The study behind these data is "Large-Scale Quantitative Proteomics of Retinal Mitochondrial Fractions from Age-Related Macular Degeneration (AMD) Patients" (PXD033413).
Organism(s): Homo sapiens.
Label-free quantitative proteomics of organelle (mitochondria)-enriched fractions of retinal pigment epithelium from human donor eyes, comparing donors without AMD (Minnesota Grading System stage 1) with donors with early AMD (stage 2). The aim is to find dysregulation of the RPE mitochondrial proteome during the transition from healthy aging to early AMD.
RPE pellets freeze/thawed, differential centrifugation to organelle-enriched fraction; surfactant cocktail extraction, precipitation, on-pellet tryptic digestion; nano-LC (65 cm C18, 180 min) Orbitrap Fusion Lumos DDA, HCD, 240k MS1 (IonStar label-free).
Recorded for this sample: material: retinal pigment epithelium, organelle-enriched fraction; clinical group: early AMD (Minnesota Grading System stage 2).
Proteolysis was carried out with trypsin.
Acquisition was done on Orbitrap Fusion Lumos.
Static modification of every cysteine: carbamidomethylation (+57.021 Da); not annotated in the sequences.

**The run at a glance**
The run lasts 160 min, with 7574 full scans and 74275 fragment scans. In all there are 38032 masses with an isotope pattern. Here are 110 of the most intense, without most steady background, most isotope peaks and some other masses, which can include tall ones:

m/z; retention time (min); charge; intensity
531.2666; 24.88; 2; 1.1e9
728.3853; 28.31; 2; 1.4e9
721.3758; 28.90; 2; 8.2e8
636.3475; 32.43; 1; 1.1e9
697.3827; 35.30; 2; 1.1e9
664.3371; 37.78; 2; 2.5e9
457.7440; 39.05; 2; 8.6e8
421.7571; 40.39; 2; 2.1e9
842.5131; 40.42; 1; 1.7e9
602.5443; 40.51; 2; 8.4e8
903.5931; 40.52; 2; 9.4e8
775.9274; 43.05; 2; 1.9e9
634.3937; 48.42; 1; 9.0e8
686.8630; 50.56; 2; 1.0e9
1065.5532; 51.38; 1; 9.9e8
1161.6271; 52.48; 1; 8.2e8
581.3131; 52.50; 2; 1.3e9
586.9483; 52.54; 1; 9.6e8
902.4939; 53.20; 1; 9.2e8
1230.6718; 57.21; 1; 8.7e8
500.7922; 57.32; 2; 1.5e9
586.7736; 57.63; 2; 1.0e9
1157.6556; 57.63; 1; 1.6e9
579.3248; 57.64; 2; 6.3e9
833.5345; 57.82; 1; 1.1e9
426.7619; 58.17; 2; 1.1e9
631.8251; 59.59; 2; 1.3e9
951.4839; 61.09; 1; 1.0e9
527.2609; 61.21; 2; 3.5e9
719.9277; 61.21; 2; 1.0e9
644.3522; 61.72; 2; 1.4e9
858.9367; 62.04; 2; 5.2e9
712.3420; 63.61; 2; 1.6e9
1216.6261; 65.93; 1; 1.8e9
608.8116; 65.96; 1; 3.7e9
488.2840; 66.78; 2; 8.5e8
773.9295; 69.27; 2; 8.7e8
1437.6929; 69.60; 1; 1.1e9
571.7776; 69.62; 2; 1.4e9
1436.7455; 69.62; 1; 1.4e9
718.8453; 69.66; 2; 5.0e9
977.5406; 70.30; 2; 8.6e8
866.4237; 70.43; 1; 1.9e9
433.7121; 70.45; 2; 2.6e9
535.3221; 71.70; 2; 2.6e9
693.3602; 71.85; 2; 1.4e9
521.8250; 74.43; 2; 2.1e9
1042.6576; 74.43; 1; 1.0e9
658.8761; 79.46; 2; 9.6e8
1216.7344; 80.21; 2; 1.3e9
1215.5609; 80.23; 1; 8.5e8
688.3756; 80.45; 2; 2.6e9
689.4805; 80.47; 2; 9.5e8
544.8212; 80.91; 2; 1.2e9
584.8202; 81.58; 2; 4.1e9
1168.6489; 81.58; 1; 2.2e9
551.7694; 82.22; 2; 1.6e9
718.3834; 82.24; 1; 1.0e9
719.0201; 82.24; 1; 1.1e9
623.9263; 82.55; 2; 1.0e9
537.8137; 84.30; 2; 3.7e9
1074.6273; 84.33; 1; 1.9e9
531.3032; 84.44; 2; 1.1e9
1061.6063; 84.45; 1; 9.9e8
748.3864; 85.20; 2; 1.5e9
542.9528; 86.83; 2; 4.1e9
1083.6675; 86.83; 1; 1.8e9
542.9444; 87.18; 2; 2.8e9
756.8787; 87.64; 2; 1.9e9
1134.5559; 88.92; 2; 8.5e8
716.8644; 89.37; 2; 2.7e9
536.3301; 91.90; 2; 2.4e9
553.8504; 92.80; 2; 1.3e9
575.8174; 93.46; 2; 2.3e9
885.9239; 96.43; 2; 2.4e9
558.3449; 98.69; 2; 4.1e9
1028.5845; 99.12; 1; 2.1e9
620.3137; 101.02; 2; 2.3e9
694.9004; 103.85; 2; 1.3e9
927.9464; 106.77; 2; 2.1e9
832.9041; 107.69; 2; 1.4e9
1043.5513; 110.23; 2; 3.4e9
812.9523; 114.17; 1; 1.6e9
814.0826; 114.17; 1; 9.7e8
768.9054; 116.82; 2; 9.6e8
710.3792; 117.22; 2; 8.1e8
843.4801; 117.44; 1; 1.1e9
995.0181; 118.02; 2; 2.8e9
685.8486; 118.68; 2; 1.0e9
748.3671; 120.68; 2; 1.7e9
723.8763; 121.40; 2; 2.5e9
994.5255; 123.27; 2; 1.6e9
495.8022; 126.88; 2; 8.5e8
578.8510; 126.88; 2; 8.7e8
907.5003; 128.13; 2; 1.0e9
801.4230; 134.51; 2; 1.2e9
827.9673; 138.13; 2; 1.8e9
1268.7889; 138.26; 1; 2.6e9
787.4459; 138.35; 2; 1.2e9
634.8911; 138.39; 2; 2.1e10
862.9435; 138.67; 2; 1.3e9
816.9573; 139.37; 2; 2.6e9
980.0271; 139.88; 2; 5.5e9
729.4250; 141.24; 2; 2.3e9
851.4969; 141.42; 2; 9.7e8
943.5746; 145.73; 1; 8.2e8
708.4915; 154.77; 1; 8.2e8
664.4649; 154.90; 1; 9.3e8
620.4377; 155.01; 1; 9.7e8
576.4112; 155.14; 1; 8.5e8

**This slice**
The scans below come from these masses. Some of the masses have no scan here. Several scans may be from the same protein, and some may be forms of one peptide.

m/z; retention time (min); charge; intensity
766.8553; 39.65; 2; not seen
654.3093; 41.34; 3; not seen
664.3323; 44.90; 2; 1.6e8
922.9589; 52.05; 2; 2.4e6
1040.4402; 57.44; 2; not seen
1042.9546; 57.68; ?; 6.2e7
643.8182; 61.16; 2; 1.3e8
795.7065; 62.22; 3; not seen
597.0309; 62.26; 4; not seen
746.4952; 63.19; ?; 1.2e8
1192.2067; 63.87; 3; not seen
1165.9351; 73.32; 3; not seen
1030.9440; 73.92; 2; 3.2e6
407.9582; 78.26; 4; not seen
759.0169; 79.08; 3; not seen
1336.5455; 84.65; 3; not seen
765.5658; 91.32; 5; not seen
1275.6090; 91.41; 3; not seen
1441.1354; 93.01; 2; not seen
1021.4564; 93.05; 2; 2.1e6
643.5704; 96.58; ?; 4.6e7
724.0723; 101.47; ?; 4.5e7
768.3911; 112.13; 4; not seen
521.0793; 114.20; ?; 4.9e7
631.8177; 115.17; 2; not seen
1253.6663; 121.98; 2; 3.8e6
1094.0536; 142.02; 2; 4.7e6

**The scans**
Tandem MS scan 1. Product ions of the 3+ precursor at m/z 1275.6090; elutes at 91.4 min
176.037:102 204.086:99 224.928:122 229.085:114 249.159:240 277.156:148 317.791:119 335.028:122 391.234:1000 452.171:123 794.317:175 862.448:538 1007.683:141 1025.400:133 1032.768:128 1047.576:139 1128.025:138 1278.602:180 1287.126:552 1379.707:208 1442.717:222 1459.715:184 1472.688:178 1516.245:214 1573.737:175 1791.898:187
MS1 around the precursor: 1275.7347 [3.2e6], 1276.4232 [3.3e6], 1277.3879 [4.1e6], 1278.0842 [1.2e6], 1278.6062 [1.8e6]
Ranked matches: {"IYGSEEDLCALPYHEVYTIQGNSHGKPCTIPFK selected as M+1": "60%", "another sequence or form": "40%"}
Protein: C-type mannose receptor 2 (MRC2, Q9UBG0), if the peptide is right
Peak assignments:
a2	249.159
b2	277.156
y3	391.234
b7	794.317
y7	862.448
y9	1047.576
y22-NH3(2+)	1278.602
y22(2+)	1287.126
y13	1442.717
b26-H2O(2+)	1472.688

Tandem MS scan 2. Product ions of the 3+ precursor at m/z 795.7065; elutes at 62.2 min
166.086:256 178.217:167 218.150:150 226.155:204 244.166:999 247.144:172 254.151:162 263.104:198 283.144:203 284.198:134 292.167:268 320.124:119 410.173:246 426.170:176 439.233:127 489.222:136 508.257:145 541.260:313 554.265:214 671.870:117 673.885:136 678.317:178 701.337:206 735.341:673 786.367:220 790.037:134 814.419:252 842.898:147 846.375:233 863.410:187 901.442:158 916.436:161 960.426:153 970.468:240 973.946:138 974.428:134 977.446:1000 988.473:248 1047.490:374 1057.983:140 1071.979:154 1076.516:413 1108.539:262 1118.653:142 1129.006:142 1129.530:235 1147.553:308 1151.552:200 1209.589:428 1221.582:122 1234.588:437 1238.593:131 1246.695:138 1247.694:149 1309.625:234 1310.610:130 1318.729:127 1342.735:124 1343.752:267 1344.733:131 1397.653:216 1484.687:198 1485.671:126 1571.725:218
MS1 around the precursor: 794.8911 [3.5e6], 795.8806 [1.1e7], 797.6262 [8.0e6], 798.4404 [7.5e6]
Ranked matches: {"KYFDFLSSYSAVNQGHCHPK": "99%"}
Protein: Ornithine aminotransferase, mitochondrial (OAT, P04181)
Peak assignments:
y2-H2O	226.155
y2	244.166
FD internal	263.104
b2	292.167
FDF internal	410.173
YFD internal	426.170
b3	439.233
y8(2+)	489.222
y4	541.260
b4	554.265
y5	678.317
b5	701.337
y6	735.341
y14(2+)	786.367
prec-NH3(3+)	790.037
b6	814.419
y15(2+)	842.898
y7-NH3	846.375
y7	863.410
b7	901.442
y16(2+)	916.436
y8-NH3	960.426
b8-H2O	970.468
y17(2+)	973.946
y8	977.446
b8	988.473
y18(2+)	1047.490
y9	1076.516
y19(2+)	1129.006
y10	1147.553
b9	1151.552
y11	1234.588
b10	1238.593
b11	1309.625
y12	1397.653
y13	1484.687
y14	1571.725

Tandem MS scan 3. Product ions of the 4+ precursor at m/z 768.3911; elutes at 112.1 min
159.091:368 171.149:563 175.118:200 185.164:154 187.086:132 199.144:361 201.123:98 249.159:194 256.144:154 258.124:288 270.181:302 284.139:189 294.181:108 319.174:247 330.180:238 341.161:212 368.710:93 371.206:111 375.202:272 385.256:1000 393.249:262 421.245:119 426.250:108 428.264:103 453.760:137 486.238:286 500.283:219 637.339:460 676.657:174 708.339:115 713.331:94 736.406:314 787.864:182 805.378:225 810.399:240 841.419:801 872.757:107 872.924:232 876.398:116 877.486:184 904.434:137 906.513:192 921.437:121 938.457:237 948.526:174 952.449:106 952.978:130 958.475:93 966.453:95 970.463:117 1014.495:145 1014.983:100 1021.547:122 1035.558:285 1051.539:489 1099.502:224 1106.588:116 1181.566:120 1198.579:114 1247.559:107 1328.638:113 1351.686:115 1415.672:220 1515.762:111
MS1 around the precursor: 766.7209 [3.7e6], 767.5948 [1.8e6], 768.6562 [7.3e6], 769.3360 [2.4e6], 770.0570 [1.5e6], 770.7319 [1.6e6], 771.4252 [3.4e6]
Ranked matches: {"VVAWLAQHNFPHGVVSFCDGLVHDPLR": "99%"}
Protein: Membrane-associated phosphatidylinositol transfer protein 2 (PITPNM2, Q9BZ72)
Peak assignments:
immonium W	159.091
a2	171.149
y1	175.118
b2	199.144
b3	270.181
y5(2+)	319.174
y6(2+)	368.710
AWL internal	371.206
y3	385.256
y8(2+)	453.760
y4	500.283
y5	637.339
y12(2+)	708.339
y6	736.406
y16(2+)	904.434
y8	906.513
y17(2+)	952.978
y9	1021.547
y10	1181.566
y11	1328.638
y12	1415.672

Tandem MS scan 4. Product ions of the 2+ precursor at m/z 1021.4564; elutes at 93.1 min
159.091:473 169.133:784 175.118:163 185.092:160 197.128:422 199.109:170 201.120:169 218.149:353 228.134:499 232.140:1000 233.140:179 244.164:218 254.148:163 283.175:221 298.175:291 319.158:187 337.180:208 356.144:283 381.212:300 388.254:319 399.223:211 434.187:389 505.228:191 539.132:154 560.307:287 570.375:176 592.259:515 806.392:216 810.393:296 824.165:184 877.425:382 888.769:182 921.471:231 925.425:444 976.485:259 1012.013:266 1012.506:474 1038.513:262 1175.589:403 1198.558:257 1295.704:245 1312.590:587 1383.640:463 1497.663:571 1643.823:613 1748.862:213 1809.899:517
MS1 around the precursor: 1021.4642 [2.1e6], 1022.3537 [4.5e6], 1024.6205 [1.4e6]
Ranked matches: {"GIGMWNANCLDYSGDAVAK": "99%"}
Protein: Di-N-acetylchitobiase (CTBS, Q01459)
Peak assignments:
immonium W	159.091
y2-NH3	201.120
y2	218.149
b3	228.134
y4	388.254
y6	560.307
y8	810.393
y9	925.425
y10	1038.513
y11	1198.558
y12	1312.590
y13	1383.640
y14	1497.663

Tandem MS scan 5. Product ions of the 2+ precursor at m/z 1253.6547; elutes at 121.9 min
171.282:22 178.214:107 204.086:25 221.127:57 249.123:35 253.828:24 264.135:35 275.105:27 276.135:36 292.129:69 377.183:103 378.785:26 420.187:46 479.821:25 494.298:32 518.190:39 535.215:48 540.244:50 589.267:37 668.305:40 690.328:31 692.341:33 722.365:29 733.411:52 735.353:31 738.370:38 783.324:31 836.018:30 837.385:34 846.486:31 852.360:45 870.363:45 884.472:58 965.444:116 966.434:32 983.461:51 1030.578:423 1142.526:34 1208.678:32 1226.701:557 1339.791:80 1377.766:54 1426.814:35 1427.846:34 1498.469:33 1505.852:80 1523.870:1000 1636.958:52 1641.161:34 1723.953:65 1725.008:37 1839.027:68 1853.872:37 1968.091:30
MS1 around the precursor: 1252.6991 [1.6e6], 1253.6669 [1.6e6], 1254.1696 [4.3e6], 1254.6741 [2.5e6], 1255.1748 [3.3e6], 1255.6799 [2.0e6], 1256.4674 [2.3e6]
Ranked matches: {"TFQYQDSLPSLPVPSLEESLKK": "99%"}
Protein: Peroxisomal carnitine O-octanoyltransferase (CROT, Q9UKG9)
Peak assignments:
a2	221.127
b2	249.123
QY-CO internal	264.135
FQ internal	276.135
QY internal	292.129
b3	377.183
QYQ internal	420.187
PSLPV internal	494.298
QYQD internal	535.215
b4	540.244
b5	668.305
y6	733.411
b6	783.324
y7	846.486
b7-H2O	852.360
b7	870.363
b8-H2O	965.444
b8-NH3	966.434
b8	983.461
y9	1030.578
y11-H2O	1208.678
y11	1226.701
y12	1339.791
y13	1426.814
y14-H2O	1505.852
y14	1523.870
y15	1636.958
y17	1839.027

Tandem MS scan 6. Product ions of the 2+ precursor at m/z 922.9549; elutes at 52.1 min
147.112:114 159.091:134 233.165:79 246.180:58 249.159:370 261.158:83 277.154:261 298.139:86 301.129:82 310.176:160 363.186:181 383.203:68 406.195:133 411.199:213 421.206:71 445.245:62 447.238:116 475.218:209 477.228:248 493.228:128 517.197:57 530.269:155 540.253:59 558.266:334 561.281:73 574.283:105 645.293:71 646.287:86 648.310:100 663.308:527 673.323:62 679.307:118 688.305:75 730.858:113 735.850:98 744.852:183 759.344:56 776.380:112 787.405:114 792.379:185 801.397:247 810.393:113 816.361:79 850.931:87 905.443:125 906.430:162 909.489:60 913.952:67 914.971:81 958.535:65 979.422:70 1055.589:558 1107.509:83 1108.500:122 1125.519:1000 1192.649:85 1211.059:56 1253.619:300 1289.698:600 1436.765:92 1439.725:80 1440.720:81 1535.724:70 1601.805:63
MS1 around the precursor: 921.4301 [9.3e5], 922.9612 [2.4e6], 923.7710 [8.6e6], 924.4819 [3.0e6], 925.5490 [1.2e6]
Ranked matches: {"YLESVKPFANQEEYK": "99%"}
Protein: Peroxisomal carnitine O-octanoyltransferase (CROT, Q9UKG9)
Peak assignments:
y1	147.112
a2	249.159
b2	277.154
y2	310.176
b3	406.195
y3-H2O	421.206
b4-H2O	475.218
b4	493.228
PFANQ internal	558.266
b5-H2O	574.283
y13-NH3(2+)	776.380
prec-H2O(2+)	913.952
y9-H2O	1107.509
y9-NH3	1108.500
y9	1125.519
y10	1253.619
y12	1439.725
y12 isotope	1440.720
b13	1535.724

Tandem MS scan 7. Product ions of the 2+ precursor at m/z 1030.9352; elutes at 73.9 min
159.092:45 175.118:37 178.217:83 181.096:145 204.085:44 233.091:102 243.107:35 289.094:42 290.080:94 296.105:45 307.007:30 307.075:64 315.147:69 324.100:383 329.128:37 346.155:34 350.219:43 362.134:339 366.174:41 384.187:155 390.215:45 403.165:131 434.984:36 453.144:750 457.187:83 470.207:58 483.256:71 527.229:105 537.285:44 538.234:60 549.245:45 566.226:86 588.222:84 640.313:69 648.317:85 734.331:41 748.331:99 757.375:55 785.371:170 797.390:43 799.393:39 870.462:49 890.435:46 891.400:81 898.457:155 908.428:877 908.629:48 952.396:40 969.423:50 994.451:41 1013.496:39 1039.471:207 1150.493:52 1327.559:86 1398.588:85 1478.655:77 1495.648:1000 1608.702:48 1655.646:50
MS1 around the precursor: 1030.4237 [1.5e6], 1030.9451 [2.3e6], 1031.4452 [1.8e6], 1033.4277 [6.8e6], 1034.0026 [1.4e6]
Ranked matches: {"YCEIPACQMPGNLGCYK": "99%"}
Protein: Kremen protein 1 (KREMEN1, Q96MU8)
Peak assignments:
CQ internal	289.094
CE internal	290.080
a2	296.105
b2	324.100
PAC internal	329.128
CEI internal	403.165
b3	453.144
PACQ internal	457.187
y3	470.207
y4	527.229
a4	538.234
b4	566.226
y5	640.313
y13(2+)	748.331
y8-NH3	891.400
y8	908.428
y9	1039.471
y10-NH3	1150.493
y11	1327.559
y12	1398.588
y13	1495.648

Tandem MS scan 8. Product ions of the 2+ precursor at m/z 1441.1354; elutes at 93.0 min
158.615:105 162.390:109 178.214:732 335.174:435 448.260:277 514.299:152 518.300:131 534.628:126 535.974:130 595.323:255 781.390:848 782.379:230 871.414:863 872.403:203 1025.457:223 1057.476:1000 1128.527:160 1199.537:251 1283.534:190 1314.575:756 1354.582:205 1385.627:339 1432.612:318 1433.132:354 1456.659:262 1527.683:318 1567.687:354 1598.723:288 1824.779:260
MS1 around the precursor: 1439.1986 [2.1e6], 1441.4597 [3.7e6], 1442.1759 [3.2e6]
Ranked matches: {"LREEEVDADAADAAAAEEEDGEFLGMK": "99%"}
Protein: Protein YIPF3 (YIPF3, Q9GZM5)
Peak assignments:
y3	335.174
y4	448.260
y5	595.323
y7	781.390
b7	871.414
y9	1025.457
b9	1057.476
b10	1128.527
b11	1199.537
y11	1283.534
b12	1314.575
y12	1354.582
b13	1385.627
prec-NH3(2+)	1432.612
b14	1456.659
b15	1527.683
y15	1567.687
b16	1598.723
y18	1824.779

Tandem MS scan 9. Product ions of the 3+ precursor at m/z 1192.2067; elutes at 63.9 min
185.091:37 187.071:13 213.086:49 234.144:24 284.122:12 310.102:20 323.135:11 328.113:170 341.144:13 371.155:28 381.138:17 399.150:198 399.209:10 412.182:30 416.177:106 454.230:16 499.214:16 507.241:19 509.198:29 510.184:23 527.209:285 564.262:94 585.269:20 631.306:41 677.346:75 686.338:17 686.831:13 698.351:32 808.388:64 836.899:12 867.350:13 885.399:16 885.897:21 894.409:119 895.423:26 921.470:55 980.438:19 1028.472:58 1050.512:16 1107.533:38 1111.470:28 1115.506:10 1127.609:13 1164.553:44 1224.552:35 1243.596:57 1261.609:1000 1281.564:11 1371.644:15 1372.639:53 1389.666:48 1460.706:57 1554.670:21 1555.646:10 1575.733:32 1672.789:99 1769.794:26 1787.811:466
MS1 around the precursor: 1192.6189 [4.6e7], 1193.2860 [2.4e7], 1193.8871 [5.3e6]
Ranked matches: {"IPVAACPQFPDCASCLQAQDPLCGWCVLQGR": "60%", "another sequence or form": "40%"}
Protein: Plexin-B3 (PLXNB3, Q9ULL4), if the peptide is right
Peak assignments:
y15-H2O(2+)	885.399
y15-NH3(2+)	885.897
y15(2+)	894.409
y12	1460.706
b16-H2O	1769.794
b16	1787.811

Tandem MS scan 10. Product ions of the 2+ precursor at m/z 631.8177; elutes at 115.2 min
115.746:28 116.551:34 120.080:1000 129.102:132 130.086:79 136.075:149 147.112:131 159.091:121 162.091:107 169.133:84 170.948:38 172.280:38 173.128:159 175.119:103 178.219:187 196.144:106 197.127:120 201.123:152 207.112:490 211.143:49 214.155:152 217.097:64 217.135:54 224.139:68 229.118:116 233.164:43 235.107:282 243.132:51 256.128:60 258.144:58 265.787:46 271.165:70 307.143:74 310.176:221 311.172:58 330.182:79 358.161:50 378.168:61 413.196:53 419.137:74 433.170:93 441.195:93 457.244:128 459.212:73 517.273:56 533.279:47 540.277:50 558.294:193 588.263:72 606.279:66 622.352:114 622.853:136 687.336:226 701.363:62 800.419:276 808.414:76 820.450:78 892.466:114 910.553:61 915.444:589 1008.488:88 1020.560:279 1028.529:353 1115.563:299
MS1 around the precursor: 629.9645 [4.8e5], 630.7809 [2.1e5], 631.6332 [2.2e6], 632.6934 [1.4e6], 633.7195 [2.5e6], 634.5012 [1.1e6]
Ranked matches: {"FSIDIETFYK": "99%"}
Protein: Membrane-associated phosphatidylinositol transfer protein 2 (PITPNM2, Q9BZ72)
Peak assignments:
immonium F	120.080
y1-H2O	129.102
y1-NH3	130.086
immonium Y	136.075
y1	147.112
SI-CO internal	173.128
SI internal	201.123
a2	207.112
b2-H2O	217.097
ID internal	229.118
b2	235.107
IE internal	243.132
y2	310.176
b3-H2O	330.182
DIE internal	358.161
ETF internal	378.168
y3	457.244
DIET internal	459.212
y4-H2O	540.277
y4	558.294
y5	687.336
y6	800.419
y7	915.444
y8	1028.529
y9	1115.563

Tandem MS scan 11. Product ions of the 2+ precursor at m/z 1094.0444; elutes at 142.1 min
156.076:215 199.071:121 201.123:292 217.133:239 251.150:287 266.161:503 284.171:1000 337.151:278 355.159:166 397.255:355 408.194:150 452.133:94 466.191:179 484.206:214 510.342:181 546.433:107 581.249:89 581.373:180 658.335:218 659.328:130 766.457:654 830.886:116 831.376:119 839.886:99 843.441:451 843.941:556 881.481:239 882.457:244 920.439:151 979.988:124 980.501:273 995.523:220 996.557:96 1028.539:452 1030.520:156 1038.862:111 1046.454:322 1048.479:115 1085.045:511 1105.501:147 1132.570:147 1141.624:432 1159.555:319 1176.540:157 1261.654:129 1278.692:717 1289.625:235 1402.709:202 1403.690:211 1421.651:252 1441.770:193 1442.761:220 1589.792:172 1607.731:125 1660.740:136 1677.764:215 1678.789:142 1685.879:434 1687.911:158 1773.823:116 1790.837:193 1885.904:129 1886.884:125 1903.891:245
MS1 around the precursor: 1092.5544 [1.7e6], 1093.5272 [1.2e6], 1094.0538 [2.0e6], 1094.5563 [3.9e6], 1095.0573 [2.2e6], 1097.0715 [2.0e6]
Ranked matches: no confident match

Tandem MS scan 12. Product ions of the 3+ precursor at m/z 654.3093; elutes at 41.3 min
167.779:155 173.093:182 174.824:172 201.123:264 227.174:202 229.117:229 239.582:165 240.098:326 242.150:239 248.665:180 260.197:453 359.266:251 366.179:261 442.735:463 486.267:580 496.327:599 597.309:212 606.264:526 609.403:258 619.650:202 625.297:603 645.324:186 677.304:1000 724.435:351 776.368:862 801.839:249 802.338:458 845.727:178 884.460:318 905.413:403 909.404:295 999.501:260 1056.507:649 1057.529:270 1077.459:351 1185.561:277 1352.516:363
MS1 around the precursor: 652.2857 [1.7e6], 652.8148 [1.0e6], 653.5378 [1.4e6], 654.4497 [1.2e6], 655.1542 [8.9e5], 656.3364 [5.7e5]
Ranked matches: {"[-17.0265]-QQTQHAVEGDCDIHVLK": "99%"}
Protein: Alpha-2-HS-glycoprotein (AHSG, P12763, Bos taurus), a common contaminant
Peak assignments:
VE-CO internal	201.123
VE internal	229.117
b2	240.098
y4(2+)	248.665
y2	260.197
y3	359.266
DIH internal	366.179
y7(2+)	442.735
y4	496.327
b5	606.264
y5	609.403
b6	677.304
y6	724.435
b7	776.368
b14(2+)	801.839
b14(2+) isotope	802.338
y7	884.460
b8	905.413
y8	999.501
y9	1056.507
b10	1077.459
y10	1185.561
b12	1352.516

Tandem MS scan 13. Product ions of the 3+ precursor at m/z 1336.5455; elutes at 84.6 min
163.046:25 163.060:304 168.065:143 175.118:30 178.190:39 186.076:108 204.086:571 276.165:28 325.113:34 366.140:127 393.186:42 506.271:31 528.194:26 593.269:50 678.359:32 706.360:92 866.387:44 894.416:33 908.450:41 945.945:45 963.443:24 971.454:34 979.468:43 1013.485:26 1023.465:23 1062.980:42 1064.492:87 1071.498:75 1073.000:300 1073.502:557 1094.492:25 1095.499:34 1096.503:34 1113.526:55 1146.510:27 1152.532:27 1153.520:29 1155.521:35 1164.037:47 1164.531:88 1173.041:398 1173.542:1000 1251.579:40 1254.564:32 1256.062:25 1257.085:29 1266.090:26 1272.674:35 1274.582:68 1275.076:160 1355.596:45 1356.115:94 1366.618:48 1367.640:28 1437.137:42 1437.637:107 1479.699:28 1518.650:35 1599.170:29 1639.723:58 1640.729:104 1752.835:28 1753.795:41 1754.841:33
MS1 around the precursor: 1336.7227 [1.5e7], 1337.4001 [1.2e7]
Ranked matches: {"AEPGTHLCIDVEDAMN[+1864.6342]ITR selected as M+1": "90%"}
Protein: Osteopetrosis-associated transmembrane protein 1 (OSTM1, Q86WC4)
Peak assignments:
oxonium HexNAc-2H2O	168.065
y1	175.118
oxonium HexNAc-H2O	186.076
oxonium HexNAc	204.086
y2	276.165
oxonium HexHexNAc	366.140
PGTH internal	393.186
PGTHL internal	506.271
oxonium Hex2HexNAc	528.194
b6	593.269
a7	678.359
b7	706.360
b8	866.387
y15(2+)	894.416
y17(2+)	971.454
b9	979.468
Y0(2+)	1071.498
b10	1094.492
b10 isotope	1095.499
b10 2nd isotope	1096.503
y10-NH3	1146.510
Y1(2+)	1173.041
Y1(2+) isotope	1173.542
Y2(2+)	1274.582
Y2(2+) isotope	1275.076
Y3(2+)	1355.596
b13	1437.637
b15	1639.723
b15 isotope	1640.729

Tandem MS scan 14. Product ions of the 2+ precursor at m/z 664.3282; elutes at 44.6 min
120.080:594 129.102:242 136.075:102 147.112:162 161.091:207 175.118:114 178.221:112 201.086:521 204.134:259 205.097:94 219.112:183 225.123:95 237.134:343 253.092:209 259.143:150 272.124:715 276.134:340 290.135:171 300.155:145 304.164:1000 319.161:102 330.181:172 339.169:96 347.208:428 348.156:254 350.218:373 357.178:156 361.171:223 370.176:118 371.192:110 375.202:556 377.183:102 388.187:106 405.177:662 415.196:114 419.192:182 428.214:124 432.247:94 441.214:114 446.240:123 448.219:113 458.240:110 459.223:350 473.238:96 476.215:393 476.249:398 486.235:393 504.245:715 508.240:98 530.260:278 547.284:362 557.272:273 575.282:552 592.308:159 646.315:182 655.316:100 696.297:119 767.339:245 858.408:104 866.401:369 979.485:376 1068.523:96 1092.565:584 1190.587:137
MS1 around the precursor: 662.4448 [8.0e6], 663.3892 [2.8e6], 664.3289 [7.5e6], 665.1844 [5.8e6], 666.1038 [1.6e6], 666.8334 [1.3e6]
Ranked matches: {"HDNSSILELDGK": "90%"}
Protein: Membrane-associated phosphatidylinositol transfer protein 2 (PITPNM2, Q9BZ72)
Peak assignments:
y1-H2O	129.102
y1	147.112
y2	204.134
b2	253.092
y3	319.161
y4	432.247
prec-H2O(2+)	655.316
y11	1190.587

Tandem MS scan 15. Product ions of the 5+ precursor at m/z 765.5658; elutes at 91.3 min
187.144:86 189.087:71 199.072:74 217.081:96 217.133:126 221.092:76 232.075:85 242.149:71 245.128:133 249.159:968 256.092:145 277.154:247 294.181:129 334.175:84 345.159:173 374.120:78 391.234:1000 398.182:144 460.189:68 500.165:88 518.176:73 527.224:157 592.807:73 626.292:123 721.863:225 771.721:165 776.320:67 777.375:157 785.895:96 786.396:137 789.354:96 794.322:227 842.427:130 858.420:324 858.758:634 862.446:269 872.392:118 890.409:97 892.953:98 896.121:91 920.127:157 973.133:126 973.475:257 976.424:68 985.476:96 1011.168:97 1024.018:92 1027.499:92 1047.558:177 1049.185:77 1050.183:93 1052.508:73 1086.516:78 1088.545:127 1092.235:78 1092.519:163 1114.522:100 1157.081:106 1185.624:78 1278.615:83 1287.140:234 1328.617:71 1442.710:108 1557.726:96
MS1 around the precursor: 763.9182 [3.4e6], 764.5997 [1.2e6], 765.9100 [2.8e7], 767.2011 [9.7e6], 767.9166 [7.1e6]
Ranked matches: {"IYGSEEDLCALPYHEVYTIQGNSHGKPCTIPFK": "99%"}
Protein: C-type mannose receptor 2 (MRC2, Q9UBG0)
Peak assignments:
SE-CO internal	189.087
SE-H2O internal	199.072
SE internal	217.081
PF-CO internal	217.133
YG internal	221.092
CA internal	232.075
IQ internal	242.149
PF internal	245.128
a2	249.159
b2	277.154
y2	294.181
b3	334.175
LCA internal	345.159
EED internal	374.120
y3	391.234
PYH internal	398.182
DLCA internal	460.189
PYHE internal	527.224
y10(2+)	592.807
PYHEV internal	626.292
y13(2+)	721.863
y20(3+)	771.721
b7-H2O	776.320
y14-NH3(2+)	777.375
y14(2+)	785.895
y14(2+) isotope	786.396
PYHEVY internal	789.354
b7	794.322
y15(2+)	842.427
y22(3+)	858.420
y22(3+) isotope	858.758
y7	862.446
y16(2+)	892.953
y23(3+)	896.121
y25(3+)	973.133
y25(3+) isotope	973.475
y18(2+)	1024.018
y9	1047.558
y27(3+)	1049.185
y19(2+)	1088.545
y20(2+)	1157.081
y22-NH3(2+)	1278.615
y22(2+)	1287.140
y13	1442.710

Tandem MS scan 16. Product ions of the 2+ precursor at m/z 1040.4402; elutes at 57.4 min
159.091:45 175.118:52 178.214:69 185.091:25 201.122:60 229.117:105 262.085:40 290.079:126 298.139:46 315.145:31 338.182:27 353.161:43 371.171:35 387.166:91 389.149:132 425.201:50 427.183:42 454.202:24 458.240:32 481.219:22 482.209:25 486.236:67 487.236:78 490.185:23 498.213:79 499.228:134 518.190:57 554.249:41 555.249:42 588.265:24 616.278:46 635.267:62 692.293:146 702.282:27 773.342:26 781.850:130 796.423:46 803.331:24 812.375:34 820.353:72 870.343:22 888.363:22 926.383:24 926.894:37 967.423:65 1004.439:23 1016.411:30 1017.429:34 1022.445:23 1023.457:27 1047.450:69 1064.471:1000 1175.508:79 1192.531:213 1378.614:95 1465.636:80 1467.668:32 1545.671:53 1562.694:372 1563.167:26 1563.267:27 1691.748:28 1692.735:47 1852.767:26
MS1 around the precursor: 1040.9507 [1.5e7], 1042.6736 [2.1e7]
Ranked matches: {"VECEPSWQPFQGHCYR": "99%"}
Protein: C-type mannose receptor 2 (MRC2, Q9UBG0)
Peak assignments:
immonium W	159.091
y1	175.118
PS internal	185.091
a2	201.122
b2	229.117
EC-CO internal	262.085
EC internal	290.079
WQ internal	315.145
y2	338.182
PSW-H2O internal	353.161
PSW internal	371.171
b3	389.149
y3	498.213
PSWQ internal	499.228
b4	518.190
y9-NH3(2+)	588.265
y4	635.267
y5	692.293
b6	702.282
y12-NH3(2+)	773.342
y12(2+)	781.850
y6-NH3	803.331
y6	820.353
b7-H2O	870.343
b7	888.363
y14(2+)	926.383
y7	967.423
b8	1016.411
y8-NH3	1047.450
y8	1064.471
y9-NH3	1175.508
y9	1192.531
y10	1378.614
y11	1465.636
y12-NH3	1545.671
y12	1562.694
y13	1691.748

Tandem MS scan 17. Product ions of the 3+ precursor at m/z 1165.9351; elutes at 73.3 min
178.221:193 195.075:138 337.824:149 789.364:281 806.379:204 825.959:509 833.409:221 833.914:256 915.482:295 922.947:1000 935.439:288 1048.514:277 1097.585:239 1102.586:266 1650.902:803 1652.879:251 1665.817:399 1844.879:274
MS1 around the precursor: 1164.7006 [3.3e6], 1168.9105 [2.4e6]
Ranked matches: unidentified

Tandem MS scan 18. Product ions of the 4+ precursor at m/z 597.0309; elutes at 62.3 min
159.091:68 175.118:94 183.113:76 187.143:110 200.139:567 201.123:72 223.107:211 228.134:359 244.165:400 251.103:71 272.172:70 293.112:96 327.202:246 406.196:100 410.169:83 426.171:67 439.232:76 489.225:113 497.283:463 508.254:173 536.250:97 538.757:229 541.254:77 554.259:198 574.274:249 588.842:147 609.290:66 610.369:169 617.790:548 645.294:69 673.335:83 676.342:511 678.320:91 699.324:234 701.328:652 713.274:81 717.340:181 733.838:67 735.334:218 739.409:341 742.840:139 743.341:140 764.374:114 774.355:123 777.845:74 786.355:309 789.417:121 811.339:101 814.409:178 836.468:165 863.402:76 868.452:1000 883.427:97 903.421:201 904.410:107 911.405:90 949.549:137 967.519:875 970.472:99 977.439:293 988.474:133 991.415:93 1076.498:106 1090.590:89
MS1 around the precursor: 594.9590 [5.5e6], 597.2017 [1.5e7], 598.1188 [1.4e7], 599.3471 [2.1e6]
Same neutral mass as scan 2, at another charge and at about the same time. The peaks in common include that scan's y4, y5, y6, y7, y8, y8(2+), y9 and y14(2+).
Ranked matches: {"KYFDFLSSYSAVNQGHCHPK": "99%"}
Protein: Ornithine aminotransferase, mitochondrial (OAT, P04181)
Peak assignments:
y2	244.165
FDF internal	410.169
b3	439.232
y8(2+)	489.225
b4-H2O	536.250
y9(2+)	538.757
y4	541.254
b4	554.259
y10(2+)	574.274
y11(2+)	617.790
a5	673.335
y5	678.320
y12(2+)	699.324
b5	701.328
y13-H2O(2+)	733.838
y6	735.334
y13(2+)	742.840
y13(2+) isotope	743.341
y14-NH3(2+)	777.845
y14(2+)	786.355
b6	814.409
y7	863.402
b7-H2O	883.427
b8-H2O	970.472
y8	977.439
b8	988.474
y9	1076.498

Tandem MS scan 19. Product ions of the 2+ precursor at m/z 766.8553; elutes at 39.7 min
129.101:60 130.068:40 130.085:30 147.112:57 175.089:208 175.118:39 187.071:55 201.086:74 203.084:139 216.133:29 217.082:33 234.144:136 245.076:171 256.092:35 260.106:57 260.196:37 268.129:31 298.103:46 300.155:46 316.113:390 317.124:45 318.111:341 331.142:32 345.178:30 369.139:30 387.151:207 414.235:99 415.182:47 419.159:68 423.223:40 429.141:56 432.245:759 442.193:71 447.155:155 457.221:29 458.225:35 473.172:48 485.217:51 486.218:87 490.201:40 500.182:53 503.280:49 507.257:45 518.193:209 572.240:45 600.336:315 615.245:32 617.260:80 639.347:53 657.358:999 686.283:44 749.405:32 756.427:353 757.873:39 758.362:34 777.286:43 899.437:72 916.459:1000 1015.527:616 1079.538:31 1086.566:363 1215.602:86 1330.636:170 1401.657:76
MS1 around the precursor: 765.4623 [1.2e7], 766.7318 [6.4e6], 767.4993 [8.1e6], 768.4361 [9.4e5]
Ranked matches: {"MADEAVCVGPAPTSK": "99%"}
Protein: Propionyl-CoA carboxylase alpha chain, mitochondrial (PCCA, P05165)
Peak assignments:
y1-H2O	129.101
y1-NH3	130.085
y1	147.112
a2	175.089
AD internal	187.071
EA internal	201.086
b2	203.084
y2-H2O	216.133
DE-CO internal	217.082
y2	234.144
DE internal	245.076
VC internal	260.106
ADE-H2O internal	298.103
EAV internal	300.155
ADE internal	316.113
b3	318.111
AVC internal	331.142
ADEA internal	387.151
y4-H2O	414.235
DEAV internal	415.182
a4	419.159
b4-H2O	429.141
y4	432.245
b4	447.155
a5	490.201
b5-H2O	500.182
y5	503.280
b5	518.193
y6	600.336
b6	617.260
y7-H2O	639.347
y7	657.358
y8	756.427
b7	777.286
y9-NH3	899.437
y9	916.459
y10	1015.527
y11	1086.566
y12	1215.602
y13	1330.636
y14	1401.657

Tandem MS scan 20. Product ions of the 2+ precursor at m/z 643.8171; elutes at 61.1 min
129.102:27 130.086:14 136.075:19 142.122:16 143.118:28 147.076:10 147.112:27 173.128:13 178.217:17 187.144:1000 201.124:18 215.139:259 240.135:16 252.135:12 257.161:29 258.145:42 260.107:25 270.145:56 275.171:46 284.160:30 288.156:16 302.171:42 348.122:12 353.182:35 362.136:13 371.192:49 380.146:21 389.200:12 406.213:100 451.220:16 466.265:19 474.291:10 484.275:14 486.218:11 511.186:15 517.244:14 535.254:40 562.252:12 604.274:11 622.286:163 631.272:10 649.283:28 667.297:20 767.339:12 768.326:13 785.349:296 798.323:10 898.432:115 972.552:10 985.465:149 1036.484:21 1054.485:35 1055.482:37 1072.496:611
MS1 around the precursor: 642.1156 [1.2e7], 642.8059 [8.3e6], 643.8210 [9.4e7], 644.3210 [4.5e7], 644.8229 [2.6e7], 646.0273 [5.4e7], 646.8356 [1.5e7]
Ranked matches: {"TLSSLYSEMQK": "99%"}
Protein: Osteopetrosis-associated transmembrane protein 1 (OSTM1, Q86WC4)
Peak assignments:
y1-H2O	129.102
y1-NH3	130.086
immonium Y	136.075
y1	147.112
LS-CO internal	173.128
a2	187.144
LS internal	201.124
b2	215.139
y2-H2O	257.161
y2-NH3	258.145
MQ internal	260.107
LSS-H2O internal	270.145
y2	275.171
b3-H2O	284.160
LSS internal	288.156
b3	302.171
SEM internal	348.122
YSE-H2O internal	362.136
b4-H2O	371.192
YSE internal	380.146
b4	389.200
y3	406.213
SSLY internal	451.220
b5-H2O	484.275
YSEM internal	511.186
y4-H2O	517.244
y4	535.254
y5-H2O	604.274
y5	622.286
y6-H2O	767.339
y6-NH3	768.326
y6	785.349
y7	898.432
y8	985.465
y9-H2O	1054.485
y9-H2O isotope	1055.482
y9	1072.496

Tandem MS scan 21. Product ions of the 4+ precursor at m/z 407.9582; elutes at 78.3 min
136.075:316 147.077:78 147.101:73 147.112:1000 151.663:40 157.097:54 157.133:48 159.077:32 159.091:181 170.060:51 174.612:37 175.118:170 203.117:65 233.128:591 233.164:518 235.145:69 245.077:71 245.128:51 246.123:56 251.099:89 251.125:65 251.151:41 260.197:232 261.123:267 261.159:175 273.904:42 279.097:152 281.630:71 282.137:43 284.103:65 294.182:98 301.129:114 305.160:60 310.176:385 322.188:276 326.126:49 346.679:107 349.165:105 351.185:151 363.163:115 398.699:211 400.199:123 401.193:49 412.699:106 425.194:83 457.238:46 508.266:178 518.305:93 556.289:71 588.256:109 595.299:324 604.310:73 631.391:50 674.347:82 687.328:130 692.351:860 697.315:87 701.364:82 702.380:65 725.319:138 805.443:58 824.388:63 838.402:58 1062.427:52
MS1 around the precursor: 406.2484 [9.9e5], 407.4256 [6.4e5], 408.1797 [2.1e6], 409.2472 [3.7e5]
Ranked matches: {"VYHVGMHIPSWFR": "99%"}
Protein: Membrane-associated phosphatidylinositol transfer protein 2 (PITPNM2, Q9BZ72)
Peak assignments:
immonium Y	136.075
immonium W	159.091
y1	175.118
a2	235.145
b2-H2O	245.128
y3-NH3(2+)	246.123
y2-NH3	305.160
y2	322.188
GMH internal	326.126
y5(2+)	346.679
b3	400.199
b7(2+)	412.699
HVGM internal	425.194
y3	508.266
b5	556.289
y4	595.299
y5-H2O	674.347
b6	687.328
y5	692.351
y6	805.443
b7	824.388

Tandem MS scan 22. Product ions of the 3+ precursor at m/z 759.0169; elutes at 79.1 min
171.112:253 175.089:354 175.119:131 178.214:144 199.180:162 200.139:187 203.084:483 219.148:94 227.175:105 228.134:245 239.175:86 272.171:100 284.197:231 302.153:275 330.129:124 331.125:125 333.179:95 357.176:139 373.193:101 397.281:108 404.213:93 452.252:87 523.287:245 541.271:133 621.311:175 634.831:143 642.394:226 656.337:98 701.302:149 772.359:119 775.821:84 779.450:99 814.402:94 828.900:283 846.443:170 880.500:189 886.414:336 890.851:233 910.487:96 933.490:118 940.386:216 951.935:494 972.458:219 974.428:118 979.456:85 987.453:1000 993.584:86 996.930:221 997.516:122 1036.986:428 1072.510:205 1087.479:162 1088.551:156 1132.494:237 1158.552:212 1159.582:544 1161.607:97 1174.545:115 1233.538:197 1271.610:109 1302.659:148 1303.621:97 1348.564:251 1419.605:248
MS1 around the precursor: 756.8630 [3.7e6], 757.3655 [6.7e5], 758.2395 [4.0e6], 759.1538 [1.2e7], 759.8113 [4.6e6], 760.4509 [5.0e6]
Ranked matches: {"MAVAMDLCDRDSPFGSIHPR": "99%"}
Protein: Sialate O-acetylesterase (SIAE, Q9HAT2)
Peak assignments:
a2	175.089
y1	175.119
b2	203.084
y2	272.171
b3	302.153
b4	373.193
y11(2+)	634.831
y13(2+)	772.359
y14(2+)	828.900
y15(2+)	886.414
y8	910.487
y16(2+)	951.935
y17(2+)	987.453
y9	997.516
y18(2+)	1036.986
y19(2+)	1072.510

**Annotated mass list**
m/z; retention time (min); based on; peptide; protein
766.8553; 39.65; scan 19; MADEAVCVGPAPTSK; PCCA
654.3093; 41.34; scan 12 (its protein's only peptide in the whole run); [-17.0265]-QQTQHAVEGDCDIHVLK; AHSG of Bos taurus, a contaminant (rests on one peptide)
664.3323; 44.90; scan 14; HDNSSILELDGK; PITPNM2
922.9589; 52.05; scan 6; YLESVKPFANQEEYK; CROT
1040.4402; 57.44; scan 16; VECEPSWQPFQGHCYR; MRC2
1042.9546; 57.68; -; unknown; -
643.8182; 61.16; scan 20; TLSSLYSEMQK; OSTM1
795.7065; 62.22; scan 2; KYFDFLSSYSAVNQGHCHPK; OAT
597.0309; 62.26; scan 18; KYFDFLSSYSAVNQGHCHPK; OAT
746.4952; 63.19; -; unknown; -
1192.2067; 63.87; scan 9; IPVAACPQFPDCASCLQAQDPLCGWCVLQGR (uncertain); PLXNB3, if the peptide is right
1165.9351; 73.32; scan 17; unknown; -
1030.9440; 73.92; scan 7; YCEIPACQMPGNLGCYK; KREMEN1
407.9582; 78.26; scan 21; VYHVGMHIPSWFR; PITPNM2
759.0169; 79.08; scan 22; MAVAMDLCDRDSPFGSIHPR; SIAE
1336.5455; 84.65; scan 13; AEPGTHLCIDVEDAMN[+1864.6342]ITR selected as M+1; OSTM1
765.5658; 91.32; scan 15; IYGSEEDLCALPYHEVYTIQGNSHGKPCTIPFK; MRC2
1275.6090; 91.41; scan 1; IYGSEEDLCALPYHEVYTIQGNSHGKPCTIPFK selected as M+1 (uncertain); MRC2, if the peptide is right
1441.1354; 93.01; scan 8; LREEEVDADAADAAAAEEEDGEFLGMK; YIPF3
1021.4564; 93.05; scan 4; GIGMWNANCLDYSGDAVAK; CTBS
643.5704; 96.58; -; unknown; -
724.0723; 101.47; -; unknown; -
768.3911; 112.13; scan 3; VVAWLAQHNFPHGVVSFCDGLVHDPLR; PITPNM2
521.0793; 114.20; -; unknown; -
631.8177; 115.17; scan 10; FSIDIETFYK; PITPNM2
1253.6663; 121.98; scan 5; TFQYQDSLPSLPVPSLEESLKK; CROT
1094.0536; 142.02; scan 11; unknown; -

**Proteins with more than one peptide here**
- Scans 3, 10, 14 and 21: 4 peptides of Membrane-associated phosphatidylinositol transfer protein 2 (PITPNM2, Q9BZ72). These scans cover residues 62-74, 107-116, 964-975 and 1161-1187 of its 1349 residues.
- Scans 5 and 6: 2 peptides of Peroxisomal carnitine O-octanoyltransferase (CROT, Q9UKG9). These scans cover residues 13-49 of its 612 residues.
- Scans 13 and 20: 2 peptides of Osteopetrosis-associated transmembrane protein 1 (OSTM1, Q86WC4). These scans cover residues 230-240 and 248-266 of its 334 residues.
- Scans 15 and 16: 2 peptides of C-type mannose receptor 2 (MRC2, Q9UBG0). These scans cover residues 160-192 and 380-395 of its 1479 residues. Scan 1 may belong here too.